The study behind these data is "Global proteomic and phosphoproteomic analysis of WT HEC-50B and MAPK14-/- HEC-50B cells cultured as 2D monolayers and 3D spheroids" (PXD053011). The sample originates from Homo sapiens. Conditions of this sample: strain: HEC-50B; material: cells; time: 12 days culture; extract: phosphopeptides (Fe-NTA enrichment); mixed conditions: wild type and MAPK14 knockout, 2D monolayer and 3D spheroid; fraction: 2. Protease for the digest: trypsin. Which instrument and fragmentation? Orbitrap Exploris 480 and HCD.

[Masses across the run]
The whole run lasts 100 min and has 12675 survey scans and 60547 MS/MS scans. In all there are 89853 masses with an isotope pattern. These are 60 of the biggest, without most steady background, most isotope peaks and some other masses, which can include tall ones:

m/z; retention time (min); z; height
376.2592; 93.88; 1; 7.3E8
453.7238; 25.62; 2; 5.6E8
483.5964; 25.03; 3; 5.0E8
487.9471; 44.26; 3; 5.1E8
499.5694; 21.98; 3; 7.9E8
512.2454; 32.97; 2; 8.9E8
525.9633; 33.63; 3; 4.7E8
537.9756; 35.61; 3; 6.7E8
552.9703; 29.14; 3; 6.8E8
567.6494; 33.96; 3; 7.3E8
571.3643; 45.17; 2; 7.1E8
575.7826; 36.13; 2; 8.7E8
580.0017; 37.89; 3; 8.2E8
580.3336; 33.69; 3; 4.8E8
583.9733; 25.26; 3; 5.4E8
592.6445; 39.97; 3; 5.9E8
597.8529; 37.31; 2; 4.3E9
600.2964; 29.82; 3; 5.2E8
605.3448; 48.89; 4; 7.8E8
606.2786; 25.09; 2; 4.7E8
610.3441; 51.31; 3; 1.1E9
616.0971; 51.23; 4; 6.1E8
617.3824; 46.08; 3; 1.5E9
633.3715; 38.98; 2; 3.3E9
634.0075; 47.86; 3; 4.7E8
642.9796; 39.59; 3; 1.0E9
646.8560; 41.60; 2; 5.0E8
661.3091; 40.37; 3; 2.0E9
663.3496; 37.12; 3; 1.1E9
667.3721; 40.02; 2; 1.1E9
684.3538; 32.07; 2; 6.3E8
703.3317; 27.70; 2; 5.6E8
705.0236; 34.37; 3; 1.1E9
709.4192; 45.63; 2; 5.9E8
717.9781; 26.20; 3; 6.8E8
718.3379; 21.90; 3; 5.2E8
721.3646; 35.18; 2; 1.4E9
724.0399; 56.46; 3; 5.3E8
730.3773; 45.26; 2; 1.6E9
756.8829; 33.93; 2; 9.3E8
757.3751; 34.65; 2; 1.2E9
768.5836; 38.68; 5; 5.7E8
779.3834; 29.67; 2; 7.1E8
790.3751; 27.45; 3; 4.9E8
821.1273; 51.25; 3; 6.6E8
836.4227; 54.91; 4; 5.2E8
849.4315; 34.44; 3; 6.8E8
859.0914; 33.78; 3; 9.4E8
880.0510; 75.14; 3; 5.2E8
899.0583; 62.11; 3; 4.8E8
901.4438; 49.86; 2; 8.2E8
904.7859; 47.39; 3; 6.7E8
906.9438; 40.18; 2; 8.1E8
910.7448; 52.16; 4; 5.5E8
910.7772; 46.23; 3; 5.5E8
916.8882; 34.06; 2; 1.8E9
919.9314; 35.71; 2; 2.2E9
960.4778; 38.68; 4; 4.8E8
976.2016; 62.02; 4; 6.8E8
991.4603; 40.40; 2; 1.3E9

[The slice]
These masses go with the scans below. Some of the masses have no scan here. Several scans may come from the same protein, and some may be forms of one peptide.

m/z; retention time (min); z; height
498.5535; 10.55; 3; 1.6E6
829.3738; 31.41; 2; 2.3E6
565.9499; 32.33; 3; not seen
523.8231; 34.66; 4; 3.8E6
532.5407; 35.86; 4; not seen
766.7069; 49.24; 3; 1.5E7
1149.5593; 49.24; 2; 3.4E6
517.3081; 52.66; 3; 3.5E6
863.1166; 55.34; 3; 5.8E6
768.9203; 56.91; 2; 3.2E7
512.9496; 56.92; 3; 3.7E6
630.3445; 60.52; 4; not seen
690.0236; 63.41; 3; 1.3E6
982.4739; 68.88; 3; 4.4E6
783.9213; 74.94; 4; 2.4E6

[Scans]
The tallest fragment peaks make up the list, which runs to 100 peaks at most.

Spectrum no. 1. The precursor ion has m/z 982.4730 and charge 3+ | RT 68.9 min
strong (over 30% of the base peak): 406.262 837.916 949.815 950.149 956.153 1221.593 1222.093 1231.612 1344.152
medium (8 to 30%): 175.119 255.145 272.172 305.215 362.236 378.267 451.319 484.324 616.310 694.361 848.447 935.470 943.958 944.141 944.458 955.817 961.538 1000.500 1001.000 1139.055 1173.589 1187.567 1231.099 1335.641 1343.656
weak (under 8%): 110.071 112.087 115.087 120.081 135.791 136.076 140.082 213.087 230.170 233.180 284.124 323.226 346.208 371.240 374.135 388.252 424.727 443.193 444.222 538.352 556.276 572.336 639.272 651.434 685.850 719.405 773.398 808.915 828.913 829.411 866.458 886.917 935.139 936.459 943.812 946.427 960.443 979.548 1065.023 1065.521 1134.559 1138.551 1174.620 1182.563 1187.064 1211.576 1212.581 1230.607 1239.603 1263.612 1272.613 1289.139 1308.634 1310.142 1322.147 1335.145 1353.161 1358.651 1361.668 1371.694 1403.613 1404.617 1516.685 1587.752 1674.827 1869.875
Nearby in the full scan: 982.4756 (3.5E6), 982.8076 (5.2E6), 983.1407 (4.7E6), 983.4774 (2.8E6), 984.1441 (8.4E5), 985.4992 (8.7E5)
Best candidate: [TMTpro]-TPS[Phospho]FELPDASERPPTYC[Carbamidomethyl]ELVPR
Assignment confidence: high, 99%
Source protein: SH2 domain-containing protein 3A (SH2D3A, Q9BRG2)
Identified fragments: y1 = 175.119, y2 = 272.172, y3 = 371.240, y4 = 484.324, y6 = 773.398, y7 = 936.459, y9 = 1134.559, y10 = 1231.612, y10(2+) = 616.310, y11(2+) = 694.361, y14 = 1674.827, y14(2+) = 837.916, y16(2+) = 943.958, y17(2+) = 1000.500, y18(2+) = 1065.023, y19(2+) = 1138.551, b1 = 406.262, b5 = 946.427, y2-NH3 = 255.145, y11-NH3(2+) = 685.850, y14-H2O(2+) = 828.913, y14-NH3(2+) = 829.411, y15-NH3(2+) = 886.917, y16-NH3 = 1869.875, y21-H3PO4(2+) = 1221.593, b3-H3PO4 = 572.336, b4-H3PO4 = 719.405, b5-H3PO4 = 848.447, b6-H3PO4 = 961.538, b12-H3PO4(2+) = 808.915, b18-H3PO4(2+) = 1182.563, a1 = 378.267, precursor-H3PO4(3+) = 949.815, PD internal = 213.087, PDA internal = 284.124, ASER internal = 444.222, imm(R-NH3) = 112.087, imm(F) = 120.081, imm(Y) = 136.076, intact tag = 305.215, y16(2+) M+1 = 944.458, precursor-H3PO4(3+) M+1 = 950.149, y17(2+) M+1 = 1001.000, y18(2+) M+1 = 1065.521, y19(2+) M+1 = 1139.055, y21-H3PO4(2+) M+1 = 1222.093

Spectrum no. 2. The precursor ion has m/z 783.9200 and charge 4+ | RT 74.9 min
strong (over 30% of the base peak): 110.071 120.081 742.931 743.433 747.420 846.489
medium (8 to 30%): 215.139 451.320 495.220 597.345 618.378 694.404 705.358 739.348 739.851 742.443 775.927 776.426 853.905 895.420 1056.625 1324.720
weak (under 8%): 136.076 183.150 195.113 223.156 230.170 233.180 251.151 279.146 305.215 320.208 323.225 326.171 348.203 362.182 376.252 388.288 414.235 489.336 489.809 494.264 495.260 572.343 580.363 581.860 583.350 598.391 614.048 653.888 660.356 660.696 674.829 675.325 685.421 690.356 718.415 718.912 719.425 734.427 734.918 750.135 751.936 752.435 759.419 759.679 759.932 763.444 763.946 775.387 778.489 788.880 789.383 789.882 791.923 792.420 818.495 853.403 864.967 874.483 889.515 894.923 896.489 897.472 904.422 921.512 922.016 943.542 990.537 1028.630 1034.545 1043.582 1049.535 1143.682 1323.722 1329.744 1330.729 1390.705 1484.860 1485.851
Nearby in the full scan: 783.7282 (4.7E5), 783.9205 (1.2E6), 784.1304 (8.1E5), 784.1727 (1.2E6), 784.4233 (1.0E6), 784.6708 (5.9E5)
Best candidate: [TMTpro]-ALEEVPIHIEDPPFPS[Phospho]LRQEK[TMTpro]
Assignment confidence: high, 99%
Source protein: F-actin-uncapping protein LRRC16A (CARMIL1, Q5VZK9)
Identified fragments: y1 = 451.320, y2 = 580.363, y10(2+) = 791.923, b1 = 376.252, b2 = 489.336, b3 = 618.378, b4 = 747.420, b5 = 846.489, b6 = 943.542, b7 = 1056.625, b8(2+) = 597.345, b9(2+) = 653.888, b10(2+) = 718.415, b11(2+) = 775.927, y7-H3PO4 = 1143.682, y7-H3PO4(2+) = 572.343, y9-H3PO4(2+) = 694.404, y10-H3PO4 = 1484.860, y10-H3PO4(2+) = 742.931, y12-H3PO4(2+) = 864.967, y13-H3PO4(2+) = 921.512, a4 = 719.425, a5 = 818.495, a7 = 1028.630, precursor-H3PO4(4+) = 759.419, PP internal = 195.113, IH-CO internal = 223.156, IH internal = 251.151, EVP internal = 326.171, PIH internal = 348.203, HIED internal = 495.220, PIHIED internal = 705.358, imm(H) = 110.071, imm(F) = 120.081, intact tag = 305.215, b10(2+) M+1 = 718.912, y10-H3PO4(2+) M+1 = 743.433, b11(2+) M+1 = 776.426, y10(2+) M+1 = 792.420, y13-H3PO4(2+) M+1 = 922.016, y10-H3PO4 M+1 = 1485.851

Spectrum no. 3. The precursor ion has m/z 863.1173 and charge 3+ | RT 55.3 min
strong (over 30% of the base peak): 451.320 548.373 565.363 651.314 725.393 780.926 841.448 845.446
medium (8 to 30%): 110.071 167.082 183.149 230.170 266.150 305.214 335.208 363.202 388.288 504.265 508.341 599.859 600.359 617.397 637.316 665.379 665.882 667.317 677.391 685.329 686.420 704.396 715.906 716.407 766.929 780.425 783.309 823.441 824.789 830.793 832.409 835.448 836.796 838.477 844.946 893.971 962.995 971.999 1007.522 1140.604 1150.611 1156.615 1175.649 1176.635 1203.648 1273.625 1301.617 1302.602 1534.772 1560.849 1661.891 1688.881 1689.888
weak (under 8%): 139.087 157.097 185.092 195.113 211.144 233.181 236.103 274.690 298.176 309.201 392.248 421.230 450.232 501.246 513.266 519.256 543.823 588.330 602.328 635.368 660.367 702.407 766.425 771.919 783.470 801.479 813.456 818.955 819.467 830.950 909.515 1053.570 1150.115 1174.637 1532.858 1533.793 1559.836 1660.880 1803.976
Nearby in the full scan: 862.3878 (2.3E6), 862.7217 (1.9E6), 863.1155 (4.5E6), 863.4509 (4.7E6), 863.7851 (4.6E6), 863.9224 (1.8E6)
Best candidate: [TMTpro]-SERPPTILMTEEPSS[Phospho]PK[TMTpro]
Assignment confidence: high, 98%
Source protein: F-actin-uncapping protein LRRC16A (CARMIL1, Q5VZK9)
Identified fragments: y1 = 451.320, y2 = 548.373, y2(2+) = 274.690, y5(2+) = 450.232, b1 = 392.248, b3 = 677.391, b8(2+) = 599.859, b9(2+) = 665.379, b10(2+) = 715.906, b11 = 1559.836, b11(2+) = 780.425, b12 = 1688.881, b12(2+) = 844.946, y3-H3PO4 = 617.397, y3-H3PO4(2+) = 309.201, y5-H3PO4 = 801.479, b3-NH3 = 660.367, a12 = 1660.880, intact tag = 305.214, b8(2+) M+1 = 600.359, b9(2+) M+1 = 665.882, b10(2+) M+1 = 716.407

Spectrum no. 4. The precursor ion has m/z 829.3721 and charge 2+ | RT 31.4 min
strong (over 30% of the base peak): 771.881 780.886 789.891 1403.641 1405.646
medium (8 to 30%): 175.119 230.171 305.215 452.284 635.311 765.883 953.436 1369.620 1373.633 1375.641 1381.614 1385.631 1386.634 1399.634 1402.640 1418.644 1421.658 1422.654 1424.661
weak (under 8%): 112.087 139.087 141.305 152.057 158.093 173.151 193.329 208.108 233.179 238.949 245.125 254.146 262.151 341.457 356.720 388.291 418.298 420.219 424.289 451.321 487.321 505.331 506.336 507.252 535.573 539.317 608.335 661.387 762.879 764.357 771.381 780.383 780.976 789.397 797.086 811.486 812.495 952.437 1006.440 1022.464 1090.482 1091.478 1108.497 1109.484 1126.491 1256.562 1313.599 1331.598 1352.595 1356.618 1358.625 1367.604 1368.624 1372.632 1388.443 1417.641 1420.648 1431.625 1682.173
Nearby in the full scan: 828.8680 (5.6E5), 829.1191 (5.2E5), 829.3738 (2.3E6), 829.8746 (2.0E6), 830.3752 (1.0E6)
Best candidate: [TMTpro]-FSS[Phospho]STEQSSASR
Assignment confidence: fairly high, 85%
Not ruled out: none of these (very low, 15%)
Source protein: Segment polarity protein dishevelled homolog DVL-2 (DVL2, O14641) (or a close relative)
Identified fragments: y1 = 175.119, y2 = 262.151, y4 = 420.219, y5 = 507.252, y6 = 635.311, y7 = 764.357, y9 = 952.437, b1 = 452.284, b2 = 539.317, y1-NH3 = 158.093, y2-NH3 = 245.125, y11-H3PO4 = 1108.497, b3-H3PO4 = 608.335, a1 = 424.289, precursor-H3PO4(2+) = 780.383, imm(R-NH3) = 112.087, intact tag = 305.215

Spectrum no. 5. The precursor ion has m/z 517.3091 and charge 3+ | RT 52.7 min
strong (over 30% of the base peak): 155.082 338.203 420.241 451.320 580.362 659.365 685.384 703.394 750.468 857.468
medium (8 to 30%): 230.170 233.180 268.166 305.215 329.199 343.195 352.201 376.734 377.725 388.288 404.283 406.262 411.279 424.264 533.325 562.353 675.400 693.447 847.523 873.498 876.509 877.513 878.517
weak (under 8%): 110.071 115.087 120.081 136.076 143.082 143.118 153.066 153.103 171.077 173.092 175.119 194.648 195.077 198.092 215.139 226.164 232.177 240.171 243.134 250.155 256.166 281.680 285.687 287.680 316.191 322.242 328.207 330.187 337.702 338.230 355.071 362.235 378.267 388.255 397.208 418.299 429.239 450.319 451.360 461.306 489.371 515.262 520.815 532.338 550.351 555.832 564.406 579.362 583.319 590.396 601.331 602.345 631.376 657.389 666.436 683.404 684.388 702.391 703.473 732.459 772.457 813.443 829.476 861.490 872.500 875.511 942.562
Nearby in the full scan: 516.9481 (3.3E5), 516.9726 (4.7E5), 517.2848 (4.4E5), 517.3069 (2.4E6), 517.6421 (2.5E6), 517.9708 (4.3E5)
Best candidate: [TMTpro]-TPATPPTEK[TMTpro]
Assignment confidence: fairly high, 95%
Source protein: Cilia- and flagella-associated protein 251 (CFAP251, Q8TBY9)
Identified fragments: y1 = 451.320, y1(2+) = 226.164, y2 = 580.362, y5 = 875.511, b1 = 406.262, b4 = 675.400, b5 = 772.457, y2-H2O = 562.353, y2-H2O(2+) = 281.680, b4-H2O = 657.389, a1 = 378.267, TPPT internal = 397.208, intact tag = 305.215

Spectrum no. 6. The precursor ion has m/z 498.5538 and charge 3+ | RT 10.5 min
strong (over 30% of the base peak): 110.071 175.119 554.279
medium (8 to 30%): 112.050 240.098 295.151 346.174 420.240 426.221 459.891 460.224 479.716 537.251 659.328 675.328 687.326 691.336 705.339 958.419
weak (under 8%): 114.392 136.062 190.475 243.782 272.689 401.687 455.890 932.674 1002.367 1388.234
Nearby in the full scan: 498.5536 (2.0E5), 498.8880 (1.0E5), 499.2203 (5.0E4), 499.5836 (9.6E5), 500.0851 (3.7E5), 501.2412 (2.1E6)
Best candidate: [TMTpro]-DS[Phospho]SEHGAGGHR
Assignment confidence: low, 50%
Not ruled out: [TMTpro]-DSS[Phospho]EHGAGGHR (low, 40%)
The peaks do not settle the modification site.
Source protein: Segment polarity protein dishevelled homolog DVL-2 (DVL2, O14641)
Identified fragments (first sequence): y1 = 175.119, y4 = 426.221, y6 = 554.279, y7 = 691.336, y7(2+) = 346.174, b1 = 420.240, y2-NH3 = 295.151, y6-NH3 = 537.251, y8-H2O(2+) = 401.687, b4-H3PO4 = 705.339, imm(H) = 110.071

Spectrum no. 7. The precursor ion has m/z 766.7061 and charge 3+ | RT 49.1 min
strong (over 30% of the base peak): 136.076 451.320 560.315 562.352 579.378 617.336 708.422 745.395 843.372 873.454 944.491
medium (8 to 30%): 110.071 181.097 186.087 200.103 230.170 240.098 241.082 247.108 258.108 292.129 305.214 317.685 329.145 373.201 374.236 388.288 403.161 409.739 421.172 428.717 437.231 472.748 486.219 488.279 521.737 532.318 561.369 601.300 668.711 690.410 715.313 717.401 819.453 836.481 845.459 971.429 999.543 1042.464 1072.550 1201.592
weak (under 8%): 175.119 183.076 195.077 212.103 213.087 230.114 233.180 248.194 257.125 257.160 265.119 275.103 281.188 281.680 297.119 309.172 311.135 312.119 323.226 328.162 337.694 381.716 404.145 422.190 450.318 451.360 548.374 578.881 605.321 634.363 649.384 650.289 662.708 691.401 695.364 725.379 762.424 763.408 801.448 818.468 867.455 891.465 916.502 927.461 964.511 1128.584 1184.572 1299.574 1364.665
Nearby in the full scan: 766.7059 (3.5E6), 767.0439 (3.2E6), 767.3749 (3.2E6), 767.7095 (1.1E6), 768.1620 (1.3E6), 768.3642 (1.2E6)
Best candidate: [TMTpro]-S[Phospho]WGQQAQEYQEQK[TMTpro]
Assignment confidence: high, 99%
Source protein: F-actin-uncapping protein LRRC16A (CARMIL1, Q5VZK9)
Identified fragments: y1 = 451.320, y2 = 579.378, y3 = 708.422, y4 = 836.481, y5 = 999.543, y6 = 1128.584, b3 = 715.313, b4 = 843.372, b5 = 971.429, b6 = 1042.464, b8 = 1299.574, y2-H2O = 561.369, y2-NH3 = 562.352, y2-NH3(2+) = 281.680, y3-H2O = 690.410, y3-NH3 = 691.401, y4-H2O = 818.468, y4-NH3 = 819.453, y4-H2O(2+) = 409.739, b2-H3PO4 = 560.315, b3-H3PO4 = 617.336, b4-H3PO4 = 745.395, b5-H3PO4 = 873.454, b6-H3PO4 = 944.491, b7-H3PO4 = 1072.550, b8-H3PO4 = 1201.592, b9-H3PO4 = 1364.665, GQ internal = 186.087, QA internal = 200.103, QE-CO internal = 230.114, QE-H2O internal = 240.098, QQ internal = 257.125, QE internal = 258.108, YQ internal = 292.129, AQE-H2O internal = 311.135, QQA internal = 328.162, AQE internal = 329.145, QEY-H2O internal = 403.161, QEY internal = 421.172, imm(Y) = 136.076, intact tag = 305.214

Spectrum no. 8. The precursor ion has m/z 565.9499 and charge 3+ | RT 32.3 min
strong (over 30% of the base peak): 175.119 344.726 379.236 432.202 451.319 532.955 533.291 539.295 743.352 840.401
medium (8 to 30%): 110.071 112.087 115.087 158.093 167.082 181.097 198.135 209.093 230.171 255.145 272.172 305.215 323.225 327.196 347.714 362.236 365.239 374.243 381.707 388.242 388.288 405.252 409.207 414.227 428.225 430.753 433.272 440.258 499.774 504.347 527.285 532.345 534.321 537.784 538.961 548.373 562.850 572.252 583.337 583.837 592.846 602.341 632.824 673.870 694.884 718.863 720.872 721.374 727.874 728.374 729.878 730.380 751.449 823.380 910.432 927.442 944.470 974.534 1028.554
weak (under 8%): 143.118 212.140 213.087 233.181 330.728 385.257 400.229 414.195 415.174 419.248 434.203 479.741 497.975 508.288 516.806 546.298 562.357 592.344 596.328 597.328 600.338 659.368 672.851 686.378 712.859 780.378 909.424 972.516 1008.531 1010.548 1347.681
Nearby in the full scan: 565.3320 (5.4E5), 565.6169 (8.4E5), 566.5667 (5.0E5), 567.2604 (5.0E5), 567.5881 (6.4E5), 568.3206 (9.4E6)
Best candidate: [TMTpro]-GAVRS[Phospho]PPVDC[Carbamidomethyl]PR via the M+1 peak
Assignment confidence: high, 99%
Source protein: F-actin-uncapping protein LRRC16A (CARMIL1, Q5VZK9)
Identified fragments: y1 = 175.119, y2 = 272.172, y3 = 432.202, y6 = 743.352, y7 = 840.401, b1 = 362.236, b2 = 433.272, b3 = 532.345, b4(2+) = 344.726, b5(2+) = 428.225, y1-NH3 = 158.093, y2-NH3 = 255.145, y3-H2O = 414.195, y3-NH3 = 415.174, y7-NH3 = 823.380, y8-H3PO4 = 909.424, b5-H3PO4(2+) = 379.236, b9-H3PO4(2+) = 583.337, a3 = 504.347, precursor-H3PO4(3+) = 532.955, PPVD internal = 409.207, imm(R-NH3) = 112.087, intact tag = 305.215, precursor-H3PO4(3+) M+1 = 533.291, b9-H3PO4(2+) M+1 = 583.837, y8-H3PO4 M+1 = 910.432

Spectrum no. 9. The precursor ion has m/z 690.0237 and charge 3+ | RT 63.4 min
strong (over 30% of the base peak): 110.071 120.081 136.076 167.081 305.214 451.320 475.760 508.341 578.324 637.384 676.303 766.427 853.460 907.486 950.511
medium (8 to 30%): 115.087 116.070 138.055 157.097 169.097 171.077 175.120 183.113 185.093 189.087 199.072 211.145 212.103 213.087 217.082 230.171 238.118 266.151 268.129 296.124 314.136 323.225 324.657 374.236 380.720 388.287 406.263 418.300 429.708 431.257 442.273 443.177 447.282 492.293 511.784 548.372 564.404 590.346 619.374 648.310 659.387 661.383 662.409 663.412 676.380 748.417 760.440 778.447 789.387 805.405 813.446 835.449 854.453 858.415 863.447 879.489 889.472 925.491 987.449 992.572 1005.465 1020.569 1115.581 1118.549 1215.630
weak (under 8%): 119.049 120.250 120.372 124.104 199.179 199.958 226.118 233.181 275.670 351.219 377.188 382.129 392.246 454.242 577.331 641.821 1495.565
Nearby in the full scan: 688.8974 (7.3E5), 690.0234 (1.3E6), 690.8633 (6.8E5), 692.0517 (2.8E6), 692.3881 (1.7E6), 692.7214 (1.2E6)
Best candidate: [TMTpro]-S[Phospho]GFISELPSEEGK[TMTpro]
Assignment confidence: high, 99%
Source protein: F-actin-uncapping protein LRRC16A (CARMIL1, Q5VZK9)
Identified fragments: y1 = 451.320, y2 = 508.341, y3 = 637.384, y4 = 766.427, y5 = 853.460, y6 = 950.511, y6(2+) = 475.760, b3 = 676.303, b4 = 789.387, b6 = 1005.465, b7 = 1118.549, y3-H2O = 619.374, y4-H2O = 748.417, y5-H2O = 835.449, b2-H3PO4 = 431.257, b3-H3PO4 = 578.324, b5-H3PO4 = 778.447, b5-H2O = 858.415, b6-H3PO4 = 907.486, b6-H2O = 987.449, b7-H3PO4 = 1020.569, a3 = 648.310, PS-CO internal = 157.097, PS-H2O internal = 167.081, PS internal = 185.093, SE-CO internal = 189.087, SE-H2O internal = 199.072, LP internal = 211.145, SE internal = 217.082, PSE-H2O internal = 296.124, PSE internal = 314.136, PSEE internal = 443.177, imm(F) = 120.081, intact tag = 305.214

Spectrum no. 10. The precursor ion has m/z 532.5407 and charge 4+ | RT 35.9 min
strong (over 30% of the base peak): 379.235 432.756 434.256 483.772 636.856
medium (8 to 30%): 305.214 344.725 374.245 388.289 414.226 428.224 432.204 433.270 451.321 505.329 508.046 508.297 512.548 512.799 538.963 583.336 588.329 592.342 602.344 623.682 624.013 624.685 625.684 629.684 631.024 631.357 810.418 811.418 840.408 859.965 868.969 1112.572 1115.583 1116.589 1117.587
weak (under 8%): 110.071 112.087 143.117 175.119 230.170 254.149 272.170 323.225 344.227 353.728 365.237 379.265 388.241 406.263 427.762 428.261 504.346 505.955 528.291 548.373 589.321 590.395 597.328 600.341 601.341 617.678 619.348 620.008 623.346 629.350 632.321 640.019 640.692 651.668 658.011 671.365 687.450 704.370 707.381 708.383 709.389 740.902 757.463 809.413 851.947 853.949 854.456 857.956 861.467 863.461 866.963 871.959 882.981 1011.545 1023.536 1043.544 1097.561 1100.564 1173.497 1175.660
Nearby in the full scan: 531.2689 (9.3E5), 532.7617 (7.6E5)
Best candidate: [TMTpro]-GAVRS[Phospho]PPVDC[Carbamidomethyl]PRK[TMTpro]
Assignment confidence: high, 99%
Source protein: F-actin-uncapping protein LRRC16A (CARMIL1, Q5VZK9)
Identified fragments: y1 = 451.321, y4(2+) = 432.756, y7 = 1175.660, y7(2+) = 588.329, y8(2+) = 636.856, b2 = 433.270, b4(2+) = 344.725, b5(2+) = 428.224, b9(2+) = 632.321, y2-NH3 = 590.395, y3-NH3 = 687.450, y3-NH3(2+) = 344.227, y9-H3PO4(2+) = 671.365, b5-H3PO4 = 757.463, b5-H3PO4(2+) = 379.235, b6-H3PO4(2+) = 427.762, b9-H3PO4(2+) = 583.336, a3 = 504.346, precursor-H3PO4(4+) = 508.046, imm(R-NH3) = 112.087, intact tag = 305.214, precursor-H3PO4(4+) M+1 = 508.297

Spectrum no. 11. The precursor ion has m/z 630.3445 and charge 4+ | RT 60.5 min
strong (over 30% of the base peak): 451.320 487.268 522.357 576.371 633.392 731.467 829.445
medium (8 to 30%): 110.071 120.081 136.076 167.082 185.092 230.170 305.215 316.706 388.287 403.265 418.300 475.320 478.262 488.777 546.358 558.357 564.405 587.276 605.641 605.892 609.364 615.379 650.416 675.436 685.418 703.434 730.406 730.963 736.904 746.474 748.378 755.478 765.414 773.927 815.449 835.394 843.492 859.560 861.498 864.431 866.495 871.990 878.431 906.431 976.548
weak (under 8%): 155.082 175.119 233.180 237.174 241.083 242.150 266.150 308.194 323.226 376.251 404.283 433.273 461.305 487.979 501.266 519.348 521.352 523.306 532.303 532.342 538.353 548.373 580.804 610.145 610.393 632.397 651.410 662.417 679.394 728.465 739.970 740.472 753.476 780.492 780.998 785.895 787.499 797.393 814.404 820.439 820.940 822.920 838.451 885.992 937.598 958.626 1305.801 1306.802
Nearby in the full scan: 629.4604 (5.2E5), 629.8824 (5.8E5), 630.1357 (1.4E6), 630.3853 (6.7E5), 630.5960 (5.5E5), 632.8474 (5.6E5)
Best candidate: [TMTpro]-LGTVADSLRAS[Phospho]DGQLQAK[TMTpro]
Assignment confidence: fairly high, 85%
Not ruled out: [TMTpro]-LGTVADS[Phospho]LRASDGQLQAK[TMTpro] (very low, 10%)
The peaks do not settle the modification site.
Source protein: SH2 domain-containing protein 3A (SH2D3A, Q9BRG2)
Identified fragments (first sequence): y1 = 451.320, y2 = 522.357, y3 = 650.416, y7(2+) = 532.303, b1 = 418.300, b2 = 475.320, b3 = 576.371, b4 = 675.436, b5 = 746.474, b6 = 861.498, b9(2+) = 609.364, b12(2+) = 785.895, b13(2+) = 814.404, b14(2+) = 878.431, y3-NH3 = 633.392, y7-H2O(2+) = 523.306, b3-H2O = 558.357, b5-H2O = 728.465, b6-H2O = 843.492, b11-H3PO4(2+) = 679.394, b12-H3PO4(2+) = 736.904, b13-H3PO4(2+) = 765.414, b15-H3PO4(2+) = 885.992, a3 = 548.373, QL internal = 242.150, intact tag = 305.215

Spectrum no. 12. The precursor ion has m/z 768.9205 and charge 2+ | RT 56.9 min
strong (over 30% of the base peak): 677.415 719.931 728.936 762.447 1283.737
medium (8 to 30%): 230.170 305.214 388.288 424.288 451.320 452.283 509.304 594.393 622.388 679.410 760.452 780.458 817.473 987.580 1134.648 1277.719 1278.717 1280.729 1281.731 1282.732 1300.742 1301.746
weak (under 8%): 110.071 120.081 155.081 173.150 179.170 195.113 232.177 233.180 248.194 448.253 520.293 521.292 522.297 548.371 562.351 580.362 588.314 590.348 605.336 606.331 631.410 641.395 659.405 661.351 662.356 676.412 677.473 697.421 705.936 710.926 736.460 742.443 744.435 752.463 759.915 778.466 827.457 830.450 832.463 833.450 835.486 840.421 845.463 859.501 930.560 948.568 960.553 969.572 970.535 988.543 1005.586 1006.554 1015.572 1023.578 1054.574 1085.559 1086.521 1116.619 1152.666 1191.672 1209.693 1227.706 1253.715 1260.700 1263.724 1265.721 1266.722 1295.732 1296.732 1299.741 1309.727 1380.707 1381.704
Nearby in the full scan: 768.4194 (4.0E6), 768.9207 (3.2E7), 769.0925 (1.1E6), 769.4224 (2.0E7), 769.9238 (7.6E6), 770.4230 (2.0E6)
Best candidate: [TMTpro]-FGLGT[Phospho]PEK[TMTpro]
Assignment confidence: high, 99%
Source protein: F-actin-uncapping protein LRRC16A (CARMIL1, Q5VZK9)
Identified fragments: y1 = 451.320, y2 = 580.362, y3 = 677.415, y7 = 1085.559, b1 = 452.283, b2 = 509.304, b3 = 622.388, b4 = 679.410, b7 = 1086.521, y2-H2O = 562.351, y3-H2O = 659.405, y4-H3PO4 = 760.452, y4-H2O = 840.421, y5-H3PO4 = 817.473, y6-H3PO4 = 930.560, y7-H3PO4 = 987.580, b5-H3PO4 = 762.447, b6-H3PO4 = 859.501, b7-H3PO4 = 988.543, a1 = 424.288, a3 = 594.393, precursor-H3PO4(2+) = 719.931, precursor-H2O(2+) = 759.915, imm(F) = 120.081, intact tag = 305.214

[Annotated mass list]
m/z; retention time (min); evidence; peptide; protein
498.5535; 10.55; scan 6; [TMTpro]-DS[Phospho]SEHGAGGHR (site uncertain); DVL2
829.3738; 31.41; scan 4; [TMTpro]-FSS[Phospho]STEQSSASR; DVL2 (or a close relative)
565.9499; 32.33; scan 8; [TMTpro]-GAVRS[Phospho]PPVDC[Carbamidomethyl]PR via the M+1 peak; CARMIL1
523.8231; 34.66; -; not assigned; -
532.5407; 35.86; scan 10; [TMTpro]-GAVRS[Phospho]PPVDC[Carbamidomethyl]PRK[TMTpro]; CARMIL1
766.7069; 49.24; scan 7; [TMTpro]-S[Phospho]WGQQAQEYQEQK[TMTpro]; CARMIL1
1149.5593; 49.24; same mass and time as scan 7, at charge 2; [TMTpro]-S[Phospho]WGQQAQEYQEQK[TMTpro]; CARMIL1
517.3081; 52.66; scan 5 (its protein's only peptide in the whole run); [TMTpro]-TPATPPTEK[TMTpro]; CFAP251 (rests on one peptide)
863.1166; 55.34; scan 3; [TMTpro]-SERPPTILMTEEPSS[Phospho]PK[TMTpro]; CARMIL1
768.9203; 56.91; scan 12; [TMTpro]-FGLGT[Phospho]PEK[TMTpro]; CARMIL1
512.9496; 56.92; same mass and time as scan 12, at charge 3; [TMTpro]-FGLGT[Phospho]PEK[TMTpro]; CARMIL1
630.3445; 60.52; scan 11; [TMTpro]-LGTVADSLRAS[Phospho]DGQLQAK[TMTpro] (site uncertain); SH2D3A
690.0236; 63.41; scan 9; [TMTpro]-S[Phospho]GFISELPSEEGK[TMTpro]; CARMIL1
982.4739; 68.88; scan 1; [TMTpro]-TPS[Phospho]FELPDASERPPTYC[Carbamidomethyl]ELVPR; SH2D3A
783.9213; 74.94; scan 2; [TMTpro]-ALEEVPIHIEDPPFPS[Phospho]LRQEK[TMTpro]; CARMIL1

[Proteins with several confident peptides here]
- Scans 1 and 11: 2 peptides of SH2 domain-containing protein 3A (SH2D3A, Q9BRG2). These scans cover residues 191-208 and 216-237 of its 576 residues.
- Scans 2, 3, 7, 8, 9, 10 and 12: 7 peptides of F-actin-uncapping protein LRRC16A (CARMIL1, Q5VZK9). These scans cover residues 945-965, 968-980, 1080-1109, 1224-1231 and 1331-1343 of its 1371 residues.
- Scans 4 and 6: 2 peptides of Segment polarity protein dishevelled homolog DVL-2 (DVL2, O14641). These scans cover residues 168-178 and 220-231 of its 736 residues. 1 of the peptides could also come from a close relative.